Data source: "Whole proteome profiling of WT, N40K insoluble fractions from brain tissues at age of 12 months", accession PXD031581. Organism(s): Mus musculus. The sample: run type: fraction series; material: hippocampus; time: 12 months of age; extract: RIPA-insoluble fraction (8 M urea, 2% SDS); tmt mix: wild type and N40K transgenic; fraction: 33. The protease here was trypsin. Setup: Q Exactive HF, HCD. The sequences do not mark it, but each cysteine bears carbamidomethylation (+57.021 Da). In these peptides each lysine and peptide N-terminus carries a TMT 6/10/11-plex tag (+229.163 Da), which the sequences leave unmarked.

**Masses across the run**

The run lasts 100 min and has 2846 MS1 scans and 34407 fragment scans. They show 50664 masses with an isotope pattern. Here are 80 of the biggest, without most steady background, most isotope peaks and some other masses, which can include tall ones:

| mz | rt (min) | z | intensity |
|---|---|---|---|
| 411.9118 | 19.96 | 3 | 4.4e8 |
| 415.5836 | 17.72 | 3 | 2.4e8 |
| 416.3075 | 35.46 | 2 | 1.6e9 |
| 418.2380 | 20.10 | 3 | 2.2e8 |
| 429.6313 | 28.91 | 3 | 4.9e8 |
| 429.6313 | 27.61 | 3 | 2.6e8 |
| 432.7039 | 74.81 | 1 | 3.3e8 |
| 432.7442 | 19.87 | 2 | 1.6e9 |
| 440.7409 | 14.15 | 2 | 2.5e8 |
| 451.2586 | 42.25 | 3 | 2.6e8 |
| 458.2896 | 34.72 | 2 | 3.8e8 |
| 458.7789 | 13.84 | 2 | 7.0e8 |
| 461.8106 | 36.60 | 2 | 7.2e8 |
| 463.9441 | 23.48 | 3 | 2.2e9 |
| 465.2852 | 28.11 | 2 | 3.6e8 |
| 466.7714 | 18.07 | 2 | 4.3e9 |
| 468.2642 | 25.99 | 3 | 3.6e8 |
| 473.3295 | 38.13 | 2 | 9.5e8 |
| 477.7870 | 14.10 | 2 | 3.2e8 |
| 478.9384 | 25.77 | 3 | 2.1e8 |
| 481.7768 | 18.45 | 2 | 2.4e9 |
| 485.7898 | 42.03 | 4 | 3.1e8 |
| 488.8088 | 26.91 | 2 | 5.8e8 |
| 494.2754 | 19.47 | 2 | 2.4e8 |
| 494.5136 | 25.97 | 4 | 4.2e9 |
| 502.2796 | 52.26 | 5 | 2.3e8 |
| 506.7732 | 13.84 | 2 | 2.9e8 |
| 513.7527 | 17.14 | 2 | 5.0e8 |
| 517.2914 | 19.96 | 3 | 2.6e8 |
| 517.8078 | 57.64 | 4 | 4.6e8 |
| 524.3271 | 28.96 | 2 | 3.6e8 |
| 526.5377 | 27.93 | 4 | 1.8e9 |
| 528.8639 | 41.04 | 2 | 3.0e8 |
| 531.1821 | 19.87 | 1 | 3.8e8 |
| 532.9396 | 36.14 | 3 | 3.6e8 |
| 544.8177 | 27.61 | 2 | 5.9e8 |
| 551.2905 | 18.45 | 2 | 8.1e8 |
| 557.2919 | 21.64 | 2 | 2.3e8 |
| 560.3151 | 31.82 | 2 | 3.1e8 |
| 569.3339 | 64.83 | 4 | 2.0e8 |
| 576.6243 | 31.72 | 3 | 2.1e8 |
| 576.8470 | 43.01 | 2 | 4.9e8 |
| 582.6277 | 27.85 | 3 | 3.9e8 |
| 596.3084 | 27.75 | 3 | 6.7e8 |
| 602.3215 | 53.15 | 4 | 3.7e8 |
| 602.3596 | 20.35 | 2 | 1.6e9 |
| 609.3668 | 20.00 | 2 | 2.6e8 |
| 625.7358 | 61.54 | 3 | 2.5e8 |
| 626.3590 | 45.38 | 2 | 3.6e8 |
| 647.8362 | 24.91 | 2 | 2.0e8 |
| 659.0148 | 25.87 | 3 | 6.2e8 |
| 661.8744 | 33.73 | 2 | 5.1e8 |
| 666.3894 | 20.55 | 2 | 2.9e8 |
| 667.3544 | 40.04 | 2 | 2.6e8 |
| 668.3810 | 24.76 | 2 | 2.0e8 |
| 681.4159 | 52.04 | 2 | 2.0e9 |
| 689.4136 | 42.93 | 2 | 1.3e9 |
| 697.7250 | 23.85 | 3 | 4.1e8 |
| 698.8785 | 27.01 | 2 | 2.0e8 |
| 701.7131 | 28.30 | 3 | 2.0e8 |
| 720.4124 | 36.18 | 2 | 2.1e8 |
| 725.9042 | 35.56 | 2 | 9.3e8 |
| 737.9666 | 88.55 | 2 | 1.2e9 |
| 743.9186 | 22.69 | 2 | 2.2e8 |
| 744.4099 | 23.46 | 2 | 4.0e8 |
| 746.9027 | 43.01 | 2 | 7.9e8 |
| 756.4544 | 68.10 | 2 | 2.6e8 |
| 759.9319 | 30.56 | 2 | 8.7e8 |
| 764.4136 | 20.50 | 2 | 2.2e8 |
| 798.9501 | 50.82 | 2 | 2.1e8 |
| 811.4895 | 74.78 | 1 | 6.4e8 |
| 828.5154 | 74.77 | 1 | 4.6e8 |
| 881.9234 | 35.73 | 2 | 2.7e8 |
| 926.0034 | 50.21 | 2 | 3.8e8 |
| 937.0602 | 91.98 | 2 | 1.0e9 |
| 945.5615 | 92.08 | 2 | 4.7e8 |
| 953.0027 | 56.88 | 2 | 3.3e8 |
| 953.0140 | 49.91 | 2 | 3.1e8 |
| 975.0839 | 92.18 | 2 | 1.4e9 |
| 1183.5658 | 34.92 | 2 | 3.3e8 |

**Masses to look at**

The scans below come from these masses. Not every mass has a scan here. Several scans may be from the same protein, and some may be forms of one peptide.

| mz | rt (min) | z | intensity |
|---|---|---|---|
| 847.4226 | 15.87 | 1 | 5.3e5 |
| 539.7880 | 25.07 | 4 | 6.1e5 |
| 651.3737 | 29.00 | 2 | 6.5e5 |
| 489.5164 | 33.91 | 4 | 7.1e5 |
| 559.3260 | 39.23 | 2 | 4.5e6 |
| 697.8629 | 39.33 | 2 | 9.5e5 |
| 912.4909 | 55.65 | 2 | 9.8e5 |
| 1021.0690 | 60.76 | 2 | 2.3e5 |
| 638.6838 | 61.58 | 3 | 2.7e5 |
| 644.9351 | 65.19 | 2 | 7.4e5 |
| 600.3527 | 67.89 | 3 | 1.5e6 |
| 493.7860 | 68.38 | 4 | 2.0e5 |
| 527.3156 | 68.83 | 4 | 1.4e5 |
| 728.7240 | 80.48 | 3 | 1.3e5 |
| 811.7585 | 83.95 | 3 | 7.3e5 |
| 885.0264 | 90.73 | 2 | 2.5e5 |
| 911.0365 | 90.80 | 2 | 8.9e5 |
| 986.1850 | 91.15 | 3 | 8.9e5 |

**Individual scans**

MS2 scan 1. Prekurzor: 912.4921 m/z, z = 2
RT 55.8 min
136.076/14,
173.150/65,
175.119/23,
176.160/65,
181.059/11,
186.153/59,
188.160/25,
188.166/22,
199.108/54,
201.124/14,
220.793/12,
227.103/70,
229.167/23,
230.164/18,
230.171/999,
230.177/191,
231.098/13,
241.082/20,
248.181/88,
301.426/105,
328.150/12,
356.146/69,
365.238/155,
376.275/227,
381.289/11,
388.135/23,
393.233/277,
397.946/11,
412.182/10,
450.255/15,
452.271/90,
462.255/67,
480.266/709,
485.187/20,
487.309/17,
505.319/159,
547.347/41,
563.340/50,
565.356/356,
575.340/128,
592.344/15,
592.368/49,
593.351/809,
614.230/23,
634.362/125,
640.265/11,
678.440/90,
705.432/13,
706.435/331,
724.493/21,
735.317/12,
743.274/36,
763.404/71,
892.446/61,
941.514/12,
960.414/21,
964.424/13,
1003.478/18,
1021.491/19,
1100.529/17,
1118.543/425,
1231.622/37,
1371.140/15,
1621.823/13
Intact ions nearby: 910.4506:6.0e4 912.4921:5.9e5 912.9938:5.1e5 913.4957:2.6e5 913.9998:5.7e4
Sequence: YSLIPEEEEEK (high)
Source protein: Zinc finger CCHC domain-containing protein 17 (Zcchc17, Q9ESX4)
Annotation: 376.275 is y1 | 505.319 is y2 | 634.362 is y3 | 763.404 is y4 | 892.446 is y5 | 1021.491 is y6 | 1118.543 is y7 | 1231.622 is y8 | 393.233 is b1 | 480.266 is b2 | 593.351 is b3 | 706.435 is b4 | 487.309 is y2-H2O | 1003.478 is y6-H2O | 1100.529 is y7-H2O | 462.255 is b2-H2O | 575.340 is b3-H2O | 365.238 is a1 | 452.271 is a2 | 565.356 is a3 | 678.440 is a4 | 199.108 is internal PE-CO | 201.124 is internal SL | 227.103 is internal PE | 356.146 is internal PEE | 388.135 is internal EEE | 485.187 is internal PEEE | 614.230 is internal PEEEE | 743.274 is internal PEEEEE | 136.076 is imm(Y) | 230.171 is intact tag

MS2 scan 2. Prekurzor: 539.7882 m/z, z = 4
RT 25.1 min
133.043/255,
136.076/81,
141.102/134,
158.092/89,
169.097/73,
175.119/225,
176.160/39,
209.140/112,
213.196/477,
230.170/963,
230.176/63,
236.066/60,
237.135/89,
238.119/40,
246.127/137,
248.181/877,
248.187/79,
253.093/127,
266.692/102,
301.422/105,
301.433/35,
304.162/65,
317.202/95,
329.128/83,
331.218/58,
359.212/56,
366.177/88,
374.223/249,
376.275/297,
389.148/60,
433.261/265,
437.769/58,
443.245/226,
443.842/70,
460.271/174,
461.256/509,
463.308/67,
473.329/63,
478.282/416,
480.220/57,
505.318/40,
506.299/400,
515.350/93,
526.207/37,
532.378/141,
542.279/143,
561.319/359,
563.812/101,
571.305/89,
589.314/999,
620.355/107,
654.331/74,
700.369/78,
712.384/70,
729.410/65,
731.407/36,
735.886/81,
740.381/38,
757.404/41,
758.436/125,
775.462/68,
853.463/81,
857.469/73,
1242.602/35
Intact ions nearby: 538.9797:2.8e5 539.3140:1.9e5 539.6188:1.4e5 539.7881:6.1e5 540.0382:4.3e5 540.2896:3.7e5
Sequence: SGSQPACLDHVQDRK (high)
Source protein: Breast cancer anti-estrogen resistance protein 3 homolog (Bcar3, Q9QZK2)
Annotation: 376.275 is y1 | 532.378 is y2 | 266.692 is y2 2+ | 775.462 is y4 | 437.769 is y5 2+ | 506.299 is y6 2+ | 563.812 is y7 2+ | 620.355 is y8 2+ | 700.369 is y9 2+ | 735.886 is y10 2+ | 317.202 is b1 | 374.223 is b2 | 461.256 is b3 | 589.314 is b4 | 757.404 is b6 | 515.350 is y2-NH3 | 758.436 is y4-NH3 | 443.245 is b3-H2O | 571.305 is b4-H2O | 740.381 is b6-NH3 | 433.261 is a3 | 561.319 is a4 | 729.410 is a6 | 329.128 is internal PAC | 366.177 is internal LDH | 389.148 is internal CLD | 480.220 is internal DHVQ | 526.207 is internal CLDH | 133.043 is imm(C(cam)) | 230.170 is intact tag

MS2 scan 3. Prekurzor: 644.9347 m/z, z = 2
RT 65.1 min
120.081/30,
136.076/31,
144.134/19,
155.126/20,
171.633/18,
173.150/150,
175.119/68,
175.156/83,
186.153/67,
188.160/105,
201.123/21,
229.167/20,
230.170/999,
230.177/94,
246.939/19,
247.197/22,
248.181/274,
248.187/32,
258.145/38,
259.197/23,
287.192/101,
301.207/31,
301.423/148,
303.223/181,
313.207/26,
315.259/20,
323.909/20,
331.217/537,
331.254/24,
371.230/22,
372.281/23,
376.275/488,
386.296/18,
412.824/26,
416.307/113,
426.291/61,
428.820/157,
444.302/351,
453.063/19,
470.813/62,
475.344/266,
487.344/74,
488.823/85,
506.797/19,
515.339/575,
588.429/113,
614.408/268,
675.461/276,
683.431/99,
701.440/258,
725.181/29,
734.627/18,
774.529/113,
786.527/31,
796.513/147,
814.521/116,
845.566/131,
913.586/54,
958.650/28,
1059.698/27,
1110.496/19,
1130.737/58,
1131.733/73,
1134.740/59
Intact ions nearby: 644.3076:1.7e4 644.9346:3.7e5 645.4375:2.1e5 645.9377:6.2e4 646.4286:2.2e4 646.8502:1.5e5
Sequence: TIAVSLVK (high)
Source protein: RUN and FYVE domain-containing 2 (Rufy2, Q8BR30)
Annotation: 376.275 is y1 | 475.344 is y2 | 588.429 is y3 | 675.461 is y4 | 774.529 is y5 | 845.566 is y6 | 958.650 is y7 | 331.217 is b1 | 444.302 is b2 | 515.339 is b3 | 614.408 is b4 | 701.440 is b5 | 814.521 is b6 | 913.586 is b7 | 426.291 is b2-H2O | 683.431 is b5-H2O | 796.513 is b6-H2O | 303.223 is a1 | 416.307 is a2 | 487.344 is a3 | 786.527 is a6 | 201.123 is internal SL | 258.145 is internal AVS | 371.230 is internal IAVS | 230.170 is intact tag

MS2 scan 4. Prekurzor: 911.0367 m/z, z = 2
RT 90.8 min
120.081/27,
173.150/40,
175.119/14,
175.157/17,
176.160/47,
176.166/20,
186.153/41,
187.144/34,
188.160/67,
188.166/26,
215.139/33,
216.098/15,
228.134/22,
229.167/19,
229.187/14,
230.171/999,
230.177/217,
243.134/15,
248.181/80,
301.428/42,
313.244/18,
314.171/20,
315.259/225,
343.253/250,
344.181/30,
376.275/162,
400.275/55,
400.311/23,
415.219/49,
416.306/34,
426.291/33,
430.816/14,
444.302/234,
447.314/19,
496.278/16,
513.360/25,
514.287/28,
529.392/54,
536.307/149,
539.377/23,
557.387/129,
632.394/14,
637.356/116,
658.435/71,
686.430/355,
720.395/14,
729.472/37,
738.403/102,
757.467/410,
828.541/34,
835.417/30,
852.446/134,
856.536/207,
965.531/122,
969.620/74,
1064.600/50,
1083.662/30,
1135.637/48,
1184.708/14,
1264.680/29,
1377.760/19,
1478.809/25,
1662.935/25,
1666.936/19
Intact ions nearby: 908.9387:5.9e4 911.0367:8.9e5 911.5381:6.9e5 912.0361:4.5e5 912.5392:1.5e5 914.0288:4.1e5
Sequence: ITLEAVLNTTCK (high)
Source protein: Zinc finger CCHC domain-containing protein 17 (Zcchc17, Q9ESX4)
Annotation: 376.275 is y1 | 536.307 is y2 | 637.356 is y3 | 738.403 is y4 | 852.446 is y5 | 965.531 is y6 | 1064.600 is y7 | 1135.637 is y8 | 1264.680 is y9 | 1377.760 is y10 | 1478.809 is y11 | 343.253 is b1 | 444.302 is b2 | 557.387 is b3 | 686.430 is b4 | 757.467 is b5 | 856.536 is b6 | 969.620 is b7 | 1083.662 is b8 | 1184.708 is b9 | 720.395 is y4-H2O | 835.417 is y5-NH3 | 426.291 is b2-H2O | 539.377 is b3-H2O | 315.259 is a1 | 416.306 is a2 | 529.392 is a3 | 658.435 is a4 | 729.472 is a5 | 828.541 is a6 | 187.144 is internal TL-CO | 215.139 is internal TL | 216.098 is internal NT | 228.134 is internal LN | 243.134 is internal LE | 314.171 is internal LEA | 344.181 is internal TLE | 415.219 is internal TLEA | 230.171 is intact tag

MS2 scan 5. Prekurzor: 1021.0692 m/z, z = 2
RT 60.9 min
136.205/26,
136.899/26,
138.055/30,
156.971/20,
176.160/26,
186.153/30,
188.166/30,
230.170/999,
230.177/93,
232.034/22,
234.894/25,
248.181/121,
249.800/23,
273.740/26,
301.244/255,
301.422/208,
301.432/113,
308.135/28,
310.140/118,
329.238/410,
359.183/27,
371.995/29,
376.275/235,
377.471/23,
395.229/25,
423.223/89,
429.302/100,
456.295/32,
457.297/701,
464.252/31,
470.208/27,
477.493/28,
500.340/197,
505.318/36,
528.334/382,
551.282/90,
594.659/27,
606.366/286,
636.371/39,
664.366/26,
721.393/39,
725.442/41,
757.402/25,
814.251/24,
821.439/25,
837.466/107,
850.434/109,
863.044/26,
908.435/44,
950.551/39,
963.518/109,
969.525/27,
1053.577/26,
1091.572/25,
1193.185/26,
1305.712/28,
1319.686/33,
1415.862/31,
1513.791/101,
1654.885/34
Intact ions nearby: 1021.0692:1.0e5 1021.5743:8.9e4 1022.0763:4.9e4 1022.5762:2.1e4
Sequence: VQAPPDLQLEDTEK (high)
Source protein: Centriolin (Cntrl, A2AL36)
Annotation: 376.275 is y1 | 505.318 is y2 | 606.366 is y3 | 721.393 is y4 | 850.434 is y5 | 963.518 is y6 | 1091.572 is y7 | 1319.686 is y9 | 1513.791 is y11 | 757.402 is y11 2+ | 329.238 is b1 | 457.297 is b2 | 528.334 is b3 | 837.466 is b6 | 950.551 is b7 | 301.244 is a1 | 429.302 is a2 | 500.340 is a3 | 310.140 is internal PPD | 423.223 is internal PPDL | 551.282 is internal PPDLQ | 664.366 is internal PPDLQL | 230.170 is intact tag

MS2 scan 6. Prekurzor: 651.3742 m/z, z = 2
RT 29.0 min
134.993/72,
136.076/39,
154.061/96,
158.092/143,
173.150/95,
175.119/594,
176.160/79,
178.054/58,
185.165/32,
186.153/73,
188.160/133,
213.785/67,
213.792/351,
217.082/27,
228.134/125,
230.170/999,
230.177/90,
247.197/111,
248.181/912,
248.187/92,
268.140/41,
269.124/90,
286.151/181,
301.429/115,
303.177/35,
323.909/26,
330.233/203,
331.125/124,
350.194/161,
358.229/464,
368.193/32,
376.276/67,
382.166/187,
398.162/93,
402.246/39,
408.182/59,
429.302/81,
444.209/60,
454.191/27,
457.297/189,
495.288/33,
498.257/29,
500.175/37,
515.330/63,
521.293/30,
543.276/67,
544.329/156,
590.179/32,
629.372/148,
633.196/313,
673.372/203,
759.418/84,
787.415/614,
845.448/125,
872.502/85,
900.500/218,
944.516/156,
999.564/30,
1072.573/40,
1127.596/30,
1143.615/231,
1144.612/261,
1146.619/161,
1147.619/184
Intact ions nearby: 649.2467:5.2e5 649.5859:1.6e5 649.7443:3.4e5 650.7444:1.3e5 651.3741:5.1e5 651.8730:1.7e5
Sequence: QVSENLVQR (high)
Source protein: Breast cancer anti-estrogen resistance protein 3 homolog (Bcar3, Q9QZK2)
Annotation: 175.119 is y1 | 303.177 is y2 | 402.246 is y3 | 515.330 is y4 | 629.372 is y5 | 845.448 is y7 | 944.516 is y8 | 358.229 is b1 | 457.297 is b2 | 544.329 is b3 | 673.372 is b4 | 787.415 is b5 | 900.500 is b6 | 999.564 is b7 | 158.092 is y1-NH3 | 286.151 is y2-NH3 | 330.233 is a1 | 429.302 is a2 | 759.418 is a5 | 872.502 is a6 | 331.125 is internal SEN | 444.209 is internal SENL | 230.170 is intact tag

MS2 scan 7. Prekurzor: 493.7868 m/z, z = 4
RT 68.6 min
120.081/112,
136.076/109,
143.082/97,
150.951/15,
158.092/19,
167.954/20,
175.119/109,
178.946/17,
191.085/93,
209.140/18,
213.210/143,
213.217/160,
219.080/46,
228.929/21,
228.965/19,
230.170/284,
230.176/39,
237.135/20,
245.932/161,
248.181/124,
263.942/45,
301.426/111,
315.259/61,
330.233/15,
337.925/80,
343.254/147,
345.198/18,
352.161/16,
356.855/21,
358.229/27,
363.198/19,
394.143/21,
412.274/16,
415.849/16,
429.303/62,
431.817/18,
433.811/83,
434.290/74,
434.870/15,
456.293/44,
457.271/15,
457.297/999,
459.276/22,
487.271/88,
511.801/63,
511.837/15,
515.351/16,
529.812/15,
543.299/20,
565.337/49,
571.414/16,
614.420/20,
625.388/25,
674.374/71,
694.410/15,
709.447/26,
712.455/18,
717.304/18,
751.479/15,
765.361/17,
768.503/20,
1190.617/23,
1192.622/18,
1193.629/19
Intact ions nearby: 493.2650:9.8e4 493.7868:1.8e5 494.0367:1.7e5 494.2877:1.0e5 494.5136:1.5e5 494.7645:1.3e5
Sequence: INPASMFDVHVKR (high)
Source protein: Glycogen phosphorylase, brain form (Pygb, Q8CI94)
Annotation: 175.119 is y1 | 768.503 is y4 | 434.290 is y5 2+ | 565.337 is y7 2+ | 674.374 is y9 2+ | 343.254 is b1 | 457.297 is b2 | 625.388 is b4 | 158.092 is y1-NH3 | 515.351 is y2-NH3 | 614.420 is y3-NH3 | 751.479 is y4-NH3 | 694.410 is b5-H2O | 315.259 is a1 | 429.303 is a2 | 191.085 is internal SM-CO | 209.140 is internal VH-CO | 219.080 is internal SM | 237.135 is internal VH | 352.161 is internal DVH | 394.143 is internal MFD | 120.081 is imm(F) | 230.170 is intact tag

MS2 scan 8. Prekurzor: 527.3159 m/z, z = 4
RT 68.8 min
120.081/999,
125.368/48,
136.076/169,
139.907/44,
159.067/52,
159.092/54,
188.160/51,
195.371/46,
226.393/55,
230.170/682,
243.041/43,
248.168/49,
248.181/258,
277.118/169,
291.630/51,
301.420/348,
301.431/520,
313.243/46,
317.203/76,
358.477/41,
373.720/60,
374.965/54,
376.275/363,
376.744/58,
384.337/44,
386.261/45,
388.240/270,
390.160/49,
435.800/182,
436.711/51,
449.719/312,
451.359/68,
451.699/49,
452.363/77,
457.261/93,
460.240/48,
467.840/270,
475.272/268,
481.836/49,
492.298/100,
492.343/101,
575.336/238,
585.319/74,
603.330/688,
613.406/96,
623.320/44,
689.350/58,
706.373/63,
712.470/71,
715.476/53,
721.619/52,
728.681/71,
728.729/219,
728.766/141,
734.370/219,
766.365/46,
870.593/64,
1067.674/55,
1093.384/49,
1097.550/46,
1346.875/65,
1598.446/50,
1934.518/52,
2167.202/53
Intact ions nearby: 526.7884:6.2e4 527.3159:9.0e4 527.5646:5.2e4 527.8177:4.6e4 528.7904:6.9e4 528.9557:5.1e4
Sequence: SASQMFELIHKK (high)
Source protein: Disheveled-associated activator of morphogenesis 2 (Daam2, Q80U19)
Annotation: 376.275 is y1 | 870.593 is y3 | 435.800 is y3 2+ | 492.343 is y4 2+ | 613.406 is y6 2+ | 317.203 is b1 | 388.240 is b2 | 475.272 is b3 | 603.330 is b4 | 734.370 is b5 | 457.261 is b3-H2O | 585.319 is b4-H2O | 575.336 is a4 | 706.373 is a5 | 120.081 is imm(F) | 230.170 is intact tag

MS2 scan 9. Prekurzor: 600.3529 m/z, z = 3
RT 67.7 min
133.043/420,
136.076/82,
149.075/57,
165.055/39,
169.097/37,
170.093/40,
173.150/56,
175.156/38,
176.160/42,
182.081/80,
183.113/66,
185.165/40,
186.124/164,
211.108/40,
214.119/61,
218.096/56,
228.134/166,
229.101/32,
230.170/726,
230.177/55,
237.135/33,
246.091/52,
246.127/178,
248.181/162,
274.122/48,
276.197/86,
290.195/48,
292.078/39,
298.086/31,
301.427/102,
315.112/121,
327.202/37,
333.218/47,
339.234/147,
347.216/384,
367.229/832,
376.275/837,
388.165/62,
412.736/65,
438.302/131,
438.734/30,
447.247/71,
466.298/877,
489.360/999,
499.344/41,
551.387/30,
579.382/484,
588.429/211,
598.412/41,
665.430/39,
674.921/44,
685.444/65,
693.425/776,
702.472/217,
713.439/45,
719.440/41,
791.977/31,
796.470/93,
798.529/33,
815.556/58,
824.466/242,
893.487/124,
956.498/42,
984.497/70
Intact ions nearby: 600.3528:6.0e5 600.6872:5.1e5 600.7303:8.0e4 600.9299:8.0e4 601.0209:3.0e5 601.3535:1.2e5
Sequence: HVINMCLNVIK (high)
Source protein: COP9 signalosome complex subunit 1 (Gps1, Q99LD4)
Annotation: 376.275 is y1 | 489.360 is y2 | 588.429 is y3 | 702.472 is y4 | 815.556 is y5 | 367.229 is b1 | 466.298 is b2 | 579.382 is b3 | 290.195 is b3 2+ | 693.425 is b4 | 347.216 is b4 2+ | 824.466 is b5 | 412.736 is b5 2+ | 984.497 is b6 | 685.444 is y4-NH3 | 798.529 is y5-NH3 | 339.234 is a1 | 438.302 is a2 | 551.387 is a3 | 665.430 is a4 | 796.470 is a5 | 956.498 is a6 | 186.124 is internal NV-CO | 214.119 is internal NV | 218.096 is internal NM-CO | 228.134 is internal IN | 246.091 is internal NM | 246.127 is internal CL-CO | 274.122 is internal CL | 292.078 is internal MC | 327.202 is internal VIN | 388.165 is internal CLN | 133.043 is imm(C(cam)) | 230.170 is intact tag

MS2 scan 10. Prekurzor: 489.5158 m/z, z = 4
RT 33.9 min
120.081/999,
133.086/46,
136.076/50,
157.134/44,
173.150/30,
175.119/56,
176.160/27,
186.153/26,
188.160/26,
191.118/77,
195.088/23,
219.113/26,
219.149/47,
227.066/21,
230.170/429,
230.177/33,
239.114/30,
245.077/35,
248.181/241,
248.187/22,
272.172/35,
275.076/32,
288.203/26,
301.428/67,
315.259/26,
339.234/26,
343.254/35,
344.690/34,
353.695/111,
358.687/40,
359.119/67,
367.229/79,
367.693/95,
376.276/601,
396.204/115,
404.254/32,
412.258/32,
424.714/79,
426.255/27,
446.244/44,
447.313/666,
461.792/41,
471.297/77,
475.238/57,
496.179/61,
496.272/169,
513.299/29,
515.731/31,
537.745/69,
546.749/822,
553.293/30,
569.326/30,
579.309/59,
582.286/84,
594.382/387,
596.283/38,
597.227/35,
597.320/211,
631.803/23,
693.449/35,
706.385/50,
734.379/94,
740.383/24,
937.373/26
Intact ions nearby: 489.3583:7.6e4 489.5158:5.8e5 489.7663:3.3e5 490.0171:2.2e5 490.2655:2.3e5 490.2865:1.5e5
Sequence: HETHGGEDVAVFAK (high)
Source protein: Alkaline phosphatase, tissue-nonspecific isozyme (Alpl, P09242)
Annotation: 376.276 is y1 | 447.313 is y2 | 594.382 is y3 | 693.449 is y4 | 367.229 is b1 | 496.272 is b2 | 597.320 is b3 | 734.379 is b4 | 367.693 is b4 2+ | 396.204 is b5 2+ | 424.714 is b6 2+ | 546.749 is b8 2+ | 596.283 is b9 2+ | 631.803 is b10 2+ | 579.309 is b3-H2O | 358.687 is b4-H2O 2+ | 537.745 is b8-H2O 2+ | 339.234 is a1 | 569.326 is a3 | 706.385 is a4 | 191.118 is internal FA-CO | 195.088 is internal HG | 219.113 is internal FA | 227.066 is internal ED-H2O | 239.114 is internal TH | 245.077 is internal ED | 359.119 is internal GGED | 120.081 is imm(F) | 230.170 is intact tag

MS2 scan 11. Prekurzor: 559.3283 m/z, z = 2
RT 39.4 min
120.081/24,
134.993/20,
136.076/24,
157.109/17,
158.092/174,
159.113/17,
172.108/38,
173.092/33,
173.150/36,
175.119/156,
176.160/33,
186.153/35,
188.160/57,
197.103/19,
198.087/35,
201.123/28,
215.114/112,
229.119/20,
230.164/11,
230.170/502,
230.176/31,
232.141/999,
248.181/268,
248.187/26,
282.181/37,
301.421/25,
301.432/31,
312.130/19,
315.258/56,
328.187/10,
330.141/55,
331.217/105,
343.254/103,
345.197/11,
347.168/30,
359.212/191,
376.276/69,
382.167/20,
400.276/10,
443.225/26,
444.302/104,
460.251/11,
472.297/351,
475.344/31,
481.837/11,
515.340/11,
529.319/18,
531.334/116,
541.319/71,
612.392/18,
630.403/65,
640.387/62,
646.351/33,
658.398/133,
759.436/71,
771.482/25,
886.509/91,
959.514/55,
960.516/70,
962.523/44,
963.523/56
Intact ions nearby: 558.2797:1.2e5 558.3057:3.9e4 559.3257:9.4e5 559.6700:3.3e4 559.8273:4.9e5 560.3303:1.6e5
Sequence: ELSVIDGR (high)
Source protein: Disheveled-associated activator of morphogenesis 2 (Daam2, Q80U19) (or a close relative)
Annotation: 175.119 is y1 | 232.141 is y2 | 347.168 is y3 | 460.251 is y4 | 646.351 is y6 | 759.436 is y7 | 359.212 is b1 | 472.297 is b2 | 658.398 is b4 | 771.482 is b5 | 886.509 is b6 | 157.109 is y1-H2O | 158.092 is y1-NH3 | 215.114 is y2-NH3 | 330.141 is y3-NH3 | 443.225 is y4-NH3 | 541.319 is b3-H2O | 640.387 is b4-H2O | 331.217 is a1 | 444.302 is a2 | 531.334 is a3 | 630.403 is a4 | 201.123 is internal LS | 229.119 is internal ID | 328.187 is internal VID | 230.170 is intact tag

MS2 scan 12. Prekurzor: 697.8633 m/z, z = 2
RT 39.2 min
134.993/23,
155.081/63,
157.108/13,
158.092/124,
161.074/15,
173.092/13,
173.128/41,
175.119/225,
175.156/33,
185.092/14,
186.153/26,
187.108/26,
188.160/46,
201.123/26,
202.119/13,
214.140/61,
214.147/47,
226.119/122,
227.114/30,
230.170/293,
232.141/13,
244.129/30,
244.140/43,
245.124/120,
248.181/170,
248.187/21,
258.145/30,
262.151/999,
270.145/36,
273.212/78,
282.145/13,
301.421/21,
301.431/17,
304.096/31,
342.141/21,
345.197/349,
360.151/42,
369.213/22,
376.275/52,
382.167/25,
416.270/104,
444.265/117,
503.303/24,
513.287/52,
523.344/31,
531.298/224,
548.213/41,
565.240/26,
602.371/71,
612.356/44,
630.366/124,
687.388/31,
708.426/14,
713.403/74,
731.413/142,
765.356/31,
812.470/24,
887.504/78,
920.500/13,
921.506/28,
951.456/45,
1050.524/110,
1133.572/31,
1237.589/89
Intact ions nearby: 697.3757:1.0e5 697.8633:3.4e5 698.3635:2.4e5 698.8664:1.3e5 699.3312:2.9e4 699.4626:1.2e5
Sequence: DVSVTVGMDSR (high)
Annotation: 175.119 is y1 | 262.151 is y2 | 565.240 is y5 | 765.356 is y7 | 951.456 is y9 | 1050.524 is y10 | 345.197 is b1 | 444.265 is b2 | 531.298 is b3 | 630.366 is b4 | 731.413 is b5 | 887.504 is b7 | 1133.572 is b9 | 157.108 is y1-H2O | 158.092 is y1-NH3 | 244.140 is y2-H2O | 245.124 is y2-NH3 | 360.151 is y3-NH3 | 548.213 is y5-NH3 | 513.287 is b3-H2O | 612.356 is b4-H2O | 713.403 is b5-H2O | 812.470 is b6-H2O | 416.270 is a2 | 503.303 is a3 | 602.371 is a4 | 173.128 is internal VT-CO | 187.108 is internal VS | 201.123 is internal VT | 258.145 is internal TVG | 304.096 is internal GMD | 230.170 is intact tag

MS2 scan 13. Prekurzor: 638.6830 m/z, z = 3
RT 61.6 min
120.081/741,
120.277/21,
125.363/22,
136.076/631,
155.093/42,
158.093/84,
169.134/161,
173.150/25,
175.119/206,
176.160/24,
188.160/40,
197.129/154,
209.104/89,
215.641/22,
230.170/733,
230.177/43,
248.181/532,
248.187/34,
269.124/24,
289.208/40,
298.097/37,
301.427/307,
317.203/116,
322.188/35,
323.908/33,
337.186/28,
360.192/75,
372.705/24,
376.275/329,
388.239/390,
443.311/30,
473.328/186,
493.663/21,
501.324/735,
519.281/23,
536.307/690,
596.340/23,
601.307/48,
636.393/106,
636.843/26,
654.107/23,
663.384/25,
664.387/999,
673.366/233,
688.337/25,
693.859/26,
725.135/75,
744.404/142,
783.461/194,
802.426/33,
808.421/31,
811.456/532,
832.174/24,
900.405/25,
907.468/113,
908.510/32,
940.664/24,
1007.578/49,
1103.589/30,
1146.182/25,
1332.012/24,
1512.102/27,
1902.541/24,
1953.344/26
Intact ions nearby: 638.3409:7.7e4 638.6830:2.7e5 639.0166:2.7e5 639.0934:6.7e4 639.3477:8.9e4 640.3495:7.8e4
Sequence: SAIYFPVYAHCK (high)
Source protein: Electrogenic aspartate/glutamate antiporter SLC25A12, mitochondrial (Slc25a12, Q8BH59)
Annotation: 376.275 is y1 | 536.307 is y2 | 673.366 is y3 | 337.186 is y3 2+ | 744.404 is y4 | 372.705 is y4 2+ | 907.468 is y5 | 1103.589 is y7 | 317.203 is b1 | 388.239 is b2 | 501.324 is b3 | 664.387 is b4 | 811.456 is b5 | 908.510 is b6 | 1007.578 is b7 | 519.281 is y2-NH3 | 289.208 is a1 | 473.328 is a3 | 636.393 is a4 | 783.461 is a5 | 169.134 is internal PV-CO | 197.129 is internal PV | 209.104 is internal AH | 298.097 is internal HC | 360.192 is internal PVY | 120.081 is imm(F) | 136.076 is imm(Y) | 230.170 is intact tag

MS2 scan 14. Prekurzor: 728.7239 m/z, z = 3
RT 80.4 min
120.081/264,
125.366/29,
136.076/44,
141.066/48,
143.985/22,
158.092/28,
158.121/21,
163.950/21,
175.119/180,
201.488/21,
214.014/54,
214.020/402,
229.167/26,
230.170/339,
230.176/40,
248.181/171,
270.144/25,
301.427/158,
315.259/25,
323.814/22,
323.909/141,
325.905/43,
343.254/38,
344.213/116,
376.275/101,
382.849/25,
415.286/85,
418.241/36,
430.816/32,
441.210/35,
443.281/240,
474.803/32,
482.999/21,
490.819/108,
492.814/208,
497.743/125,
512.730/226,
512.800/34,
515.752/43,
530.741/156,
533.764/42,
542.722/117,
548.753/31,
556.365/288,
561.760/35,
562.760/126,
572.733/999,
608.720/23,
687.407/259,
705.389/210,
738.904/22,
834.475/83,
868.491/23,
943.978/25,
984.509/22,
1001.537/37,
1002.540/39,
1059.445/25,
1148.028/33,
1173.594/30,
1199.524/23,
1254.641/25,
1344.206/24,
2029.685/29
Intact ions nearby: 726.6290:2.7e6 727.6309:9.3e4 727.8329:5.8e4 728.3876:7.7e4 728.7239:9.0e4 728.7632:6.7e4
Sequence: NVIMFLGDGM(ox)GVSTVTAAR (medium)
Source protein: Alkaline phosphatase, tissue-nonspecific isozyme (Alpl, P09242), if the peptide is right
Annotation: 175.119 is y1 | 418.241 is y4 | 705.389 is y7 | 344.213 is b1 | 443.281 is b2 | 556.365 is b3 | 687.407 is b4 | 834.475 is b5 | 158.092 is y1-NH3 | 1001.537 is y11-CH4SO | 415.286 is a2 | 120.081 is imm(F) | 230.170 is intact tag | 1002.540 is y11-CH4SO isotope

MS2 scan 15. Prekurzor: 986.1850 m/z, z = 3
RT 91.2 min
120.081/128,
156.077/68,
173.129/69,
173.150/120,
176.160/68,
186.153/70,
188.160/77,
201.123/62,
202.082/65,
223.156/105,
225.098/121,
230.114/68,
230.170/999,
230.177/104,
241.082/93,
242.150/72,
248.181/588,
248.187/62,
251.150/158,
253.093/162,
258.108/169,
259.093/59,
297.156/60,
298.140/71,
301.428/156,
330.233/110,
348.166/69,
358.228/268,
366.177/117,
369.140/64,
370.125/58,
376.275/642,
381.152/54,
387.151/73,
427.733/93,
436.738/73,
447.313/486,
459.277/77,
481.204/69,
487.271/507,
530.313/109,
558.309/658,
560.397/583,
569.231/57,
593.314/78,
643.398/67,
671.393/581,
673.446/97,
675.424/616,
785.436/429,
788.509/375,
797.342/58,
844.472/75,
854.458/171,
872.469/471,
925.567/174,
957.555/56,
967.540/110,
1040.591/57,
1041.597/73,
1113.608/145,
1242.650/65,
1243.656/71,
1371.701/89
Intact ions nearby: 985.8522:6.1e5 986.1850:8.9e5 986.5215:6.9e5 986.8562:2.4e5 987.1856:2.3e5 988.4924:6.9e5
Sequence: QEAINSLQEELDSTQDHLDLAK at M+1 (high)
Source protein: Centriolin (Cntrl, A2AL36)
Annotation: 376.275 is y1 | 447.313 is y2 | 560.397 is y3 | 675.424 is y4 | 788.509 is y5 | 925.567 is y6 | 1040.591 is y7 | 358.228 is b1 | 487.271 is b2 | 558.309 is b3 | 671.393 is b4 | 785.436 is b5 | 872.469 is b6 | 1113.608 is b8 | 1242.650 is b9 | 1371.701 is b10 | 854.458 is b6-H2O | 967.540 is b7-H2O | 330.233 is a1 | 459.277 is a2 | 530.313 is a3 | 643.398 is a4 | 844.472 is a6 | 173.129 is internal SL-CO | 201.123 is internal SL | 202.082 is internal NS | 223.156 is internal HL-CO | 225.098 is internal DH-CO | 230.114 is internal TQ | 241.082 is internal EE-H2O | 242.150 is internal LQ | 251.150 is internal HL | 253.093 is internal DH | 258.108 is internal QE | 259.093 is internal EE | 366.177 is internal DHL | 369.140 is internal QEE-H2O | 381.152 is internal QDH | 387.151 is internal QEE | 481.204 is internal DHLD | 230.170 is intact tag | 1041.597 is y7 isotope | 1243.656 is b9 isotope

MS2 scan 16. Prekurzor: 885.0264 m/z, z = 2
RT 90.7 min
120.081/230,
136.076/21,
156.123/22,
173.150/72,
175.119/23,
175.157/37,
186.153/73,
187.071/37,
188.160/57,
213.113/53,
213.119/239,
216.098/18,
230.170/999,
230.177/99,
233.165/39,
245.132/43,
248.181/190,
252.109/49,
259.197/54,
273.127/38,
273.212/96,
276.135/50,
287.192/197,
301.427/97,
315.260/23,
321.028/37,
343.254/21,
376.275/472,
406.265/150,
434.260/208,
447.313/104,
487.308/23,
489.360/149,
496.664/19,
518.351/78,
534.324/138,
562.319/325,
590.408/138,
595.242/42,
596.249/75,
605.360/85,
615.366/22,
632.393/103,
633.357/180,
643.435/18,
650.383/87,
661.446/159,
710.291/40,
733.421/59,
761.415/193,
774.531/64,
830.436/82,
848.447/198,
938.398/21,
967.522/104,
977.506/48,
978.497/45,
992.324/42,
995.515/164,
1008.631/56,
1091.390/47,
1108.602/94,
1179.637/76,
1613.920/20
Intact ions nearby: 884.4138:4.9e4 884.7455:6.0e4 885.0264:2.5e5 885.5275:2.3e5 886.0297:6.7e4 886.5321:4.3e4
Sequence: GFQAQSFIATLK (high)
Source protein: Extracellular matrix organizing protein FRAS1 (Fras1, Q80T14)
Annotation: 376.275 is y1 | 489.360 is y2 | 590.408 is y3 | 661.446 is y4 | 774.531 is y5 | 1008.631 is y7 | 287.192 is b1 | 434.260 is b2 | 562.319 is b3 | 633.357 is b4 | 761.415 is b5 | 848.447 is b6 | 995.515 is b7 | 1108.602 is b8 | 1179.637 is b9 | 643.435 is y4-H2O | 733.421 is y11-NH3 2+ | 830.436 is b6-H2O | 977.506 is b7-H2O | 978.497 is b7-NH3 | 259.197 is a1 | 406.265 is a2 | 534.324 is a3 | 605.360 is a4 | 967.522 is a7 | 216.098 is internal QS | 276.135 is internal FQ | 120.081 is imm(F) | 230.170 is intact tag

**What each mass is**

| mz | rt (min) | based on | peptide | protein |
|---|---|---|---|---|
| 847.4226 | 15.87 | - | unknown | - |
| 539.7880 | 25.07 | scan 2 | SGSQPACLDHVQDRK | Bcar3 |
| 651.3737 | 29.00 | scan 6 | QVSENLVQR | Bcar3 |
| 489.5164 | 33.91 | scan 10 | HETHGGEDVAVFAK | Alpl |
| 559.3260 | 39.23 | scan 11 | ELSVIDGR | Daam2 (or a close relative) |
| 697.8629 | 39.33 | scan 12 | DVSVTVGMDSR | - |
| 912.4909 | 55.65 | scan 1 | YSLIPEEEEEK | Zcchc17 |
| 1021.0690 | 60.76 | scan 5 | VQAPPDLQLEDTEK | Cntrl |
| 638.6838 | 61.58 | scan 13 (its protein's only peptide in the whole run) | SAIYFPVYAHCK | Slc25a12 (rests on one peptide) |
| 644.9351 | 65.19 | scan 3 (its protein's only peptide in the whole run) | TIAVSLVK | Rufy2 (rests on one peptide) |
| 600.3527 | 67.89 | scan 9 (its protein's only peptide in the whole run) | HVINMCLNVIK | Gps1 (rests on one peptide) |
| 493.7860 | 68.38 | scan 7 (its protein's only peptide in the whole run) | INPASMFDVHVKR | Pygb (rests on one peptide) |
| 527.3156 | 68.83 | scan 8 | SASQMFELIHKK | Daam2 |
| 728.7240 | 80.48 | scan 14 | NVIMFLGDGM(ox)GVSTVTAAR (uncertain) | Alpl, if the peptide is right |
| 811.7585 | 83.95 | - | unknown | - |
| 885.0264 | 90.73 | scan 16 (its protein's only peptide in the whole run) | GFQAQSFIATLK | Fras1 (rests on one peptide) |
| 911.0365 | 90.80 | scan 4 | ITLEAVLNTTCK | Zcchc17 |
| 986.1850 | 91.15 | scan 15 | QEAINSLQEELDSTQDHLDLAK at M+1 | Cntrl |

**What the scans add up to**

- Scans 1 and 4: 2 peptides of Zinc finger CCHC domain-containing protein 17 (Zcchc17, Q9ESX4). These scans cover residues 123-134 and 155-165 of its 241 residues.
- Scans 2 and 6: 2 peptides of Breast cancer anti-estrogen resistance protein 3 homolog (Bcar3, Q9QZK2). These scans cover residues 156-164 and 310-324 of its 820 residues.
- Scans 5 and 15: 2 peptides of Centriolin (Cntrl, A2AL36). These scans cover residues 432-445 and 1866-1887 of its 2334 residues.
- Scans 8 and 11: 2 peptides of Disheveled-associated activator of morphogenesis 2 (Daam2, Q80U19). These scans cover residues 355-366 and 717-724 of its 1115 residues. 1 of the peptides could also come from a close relative.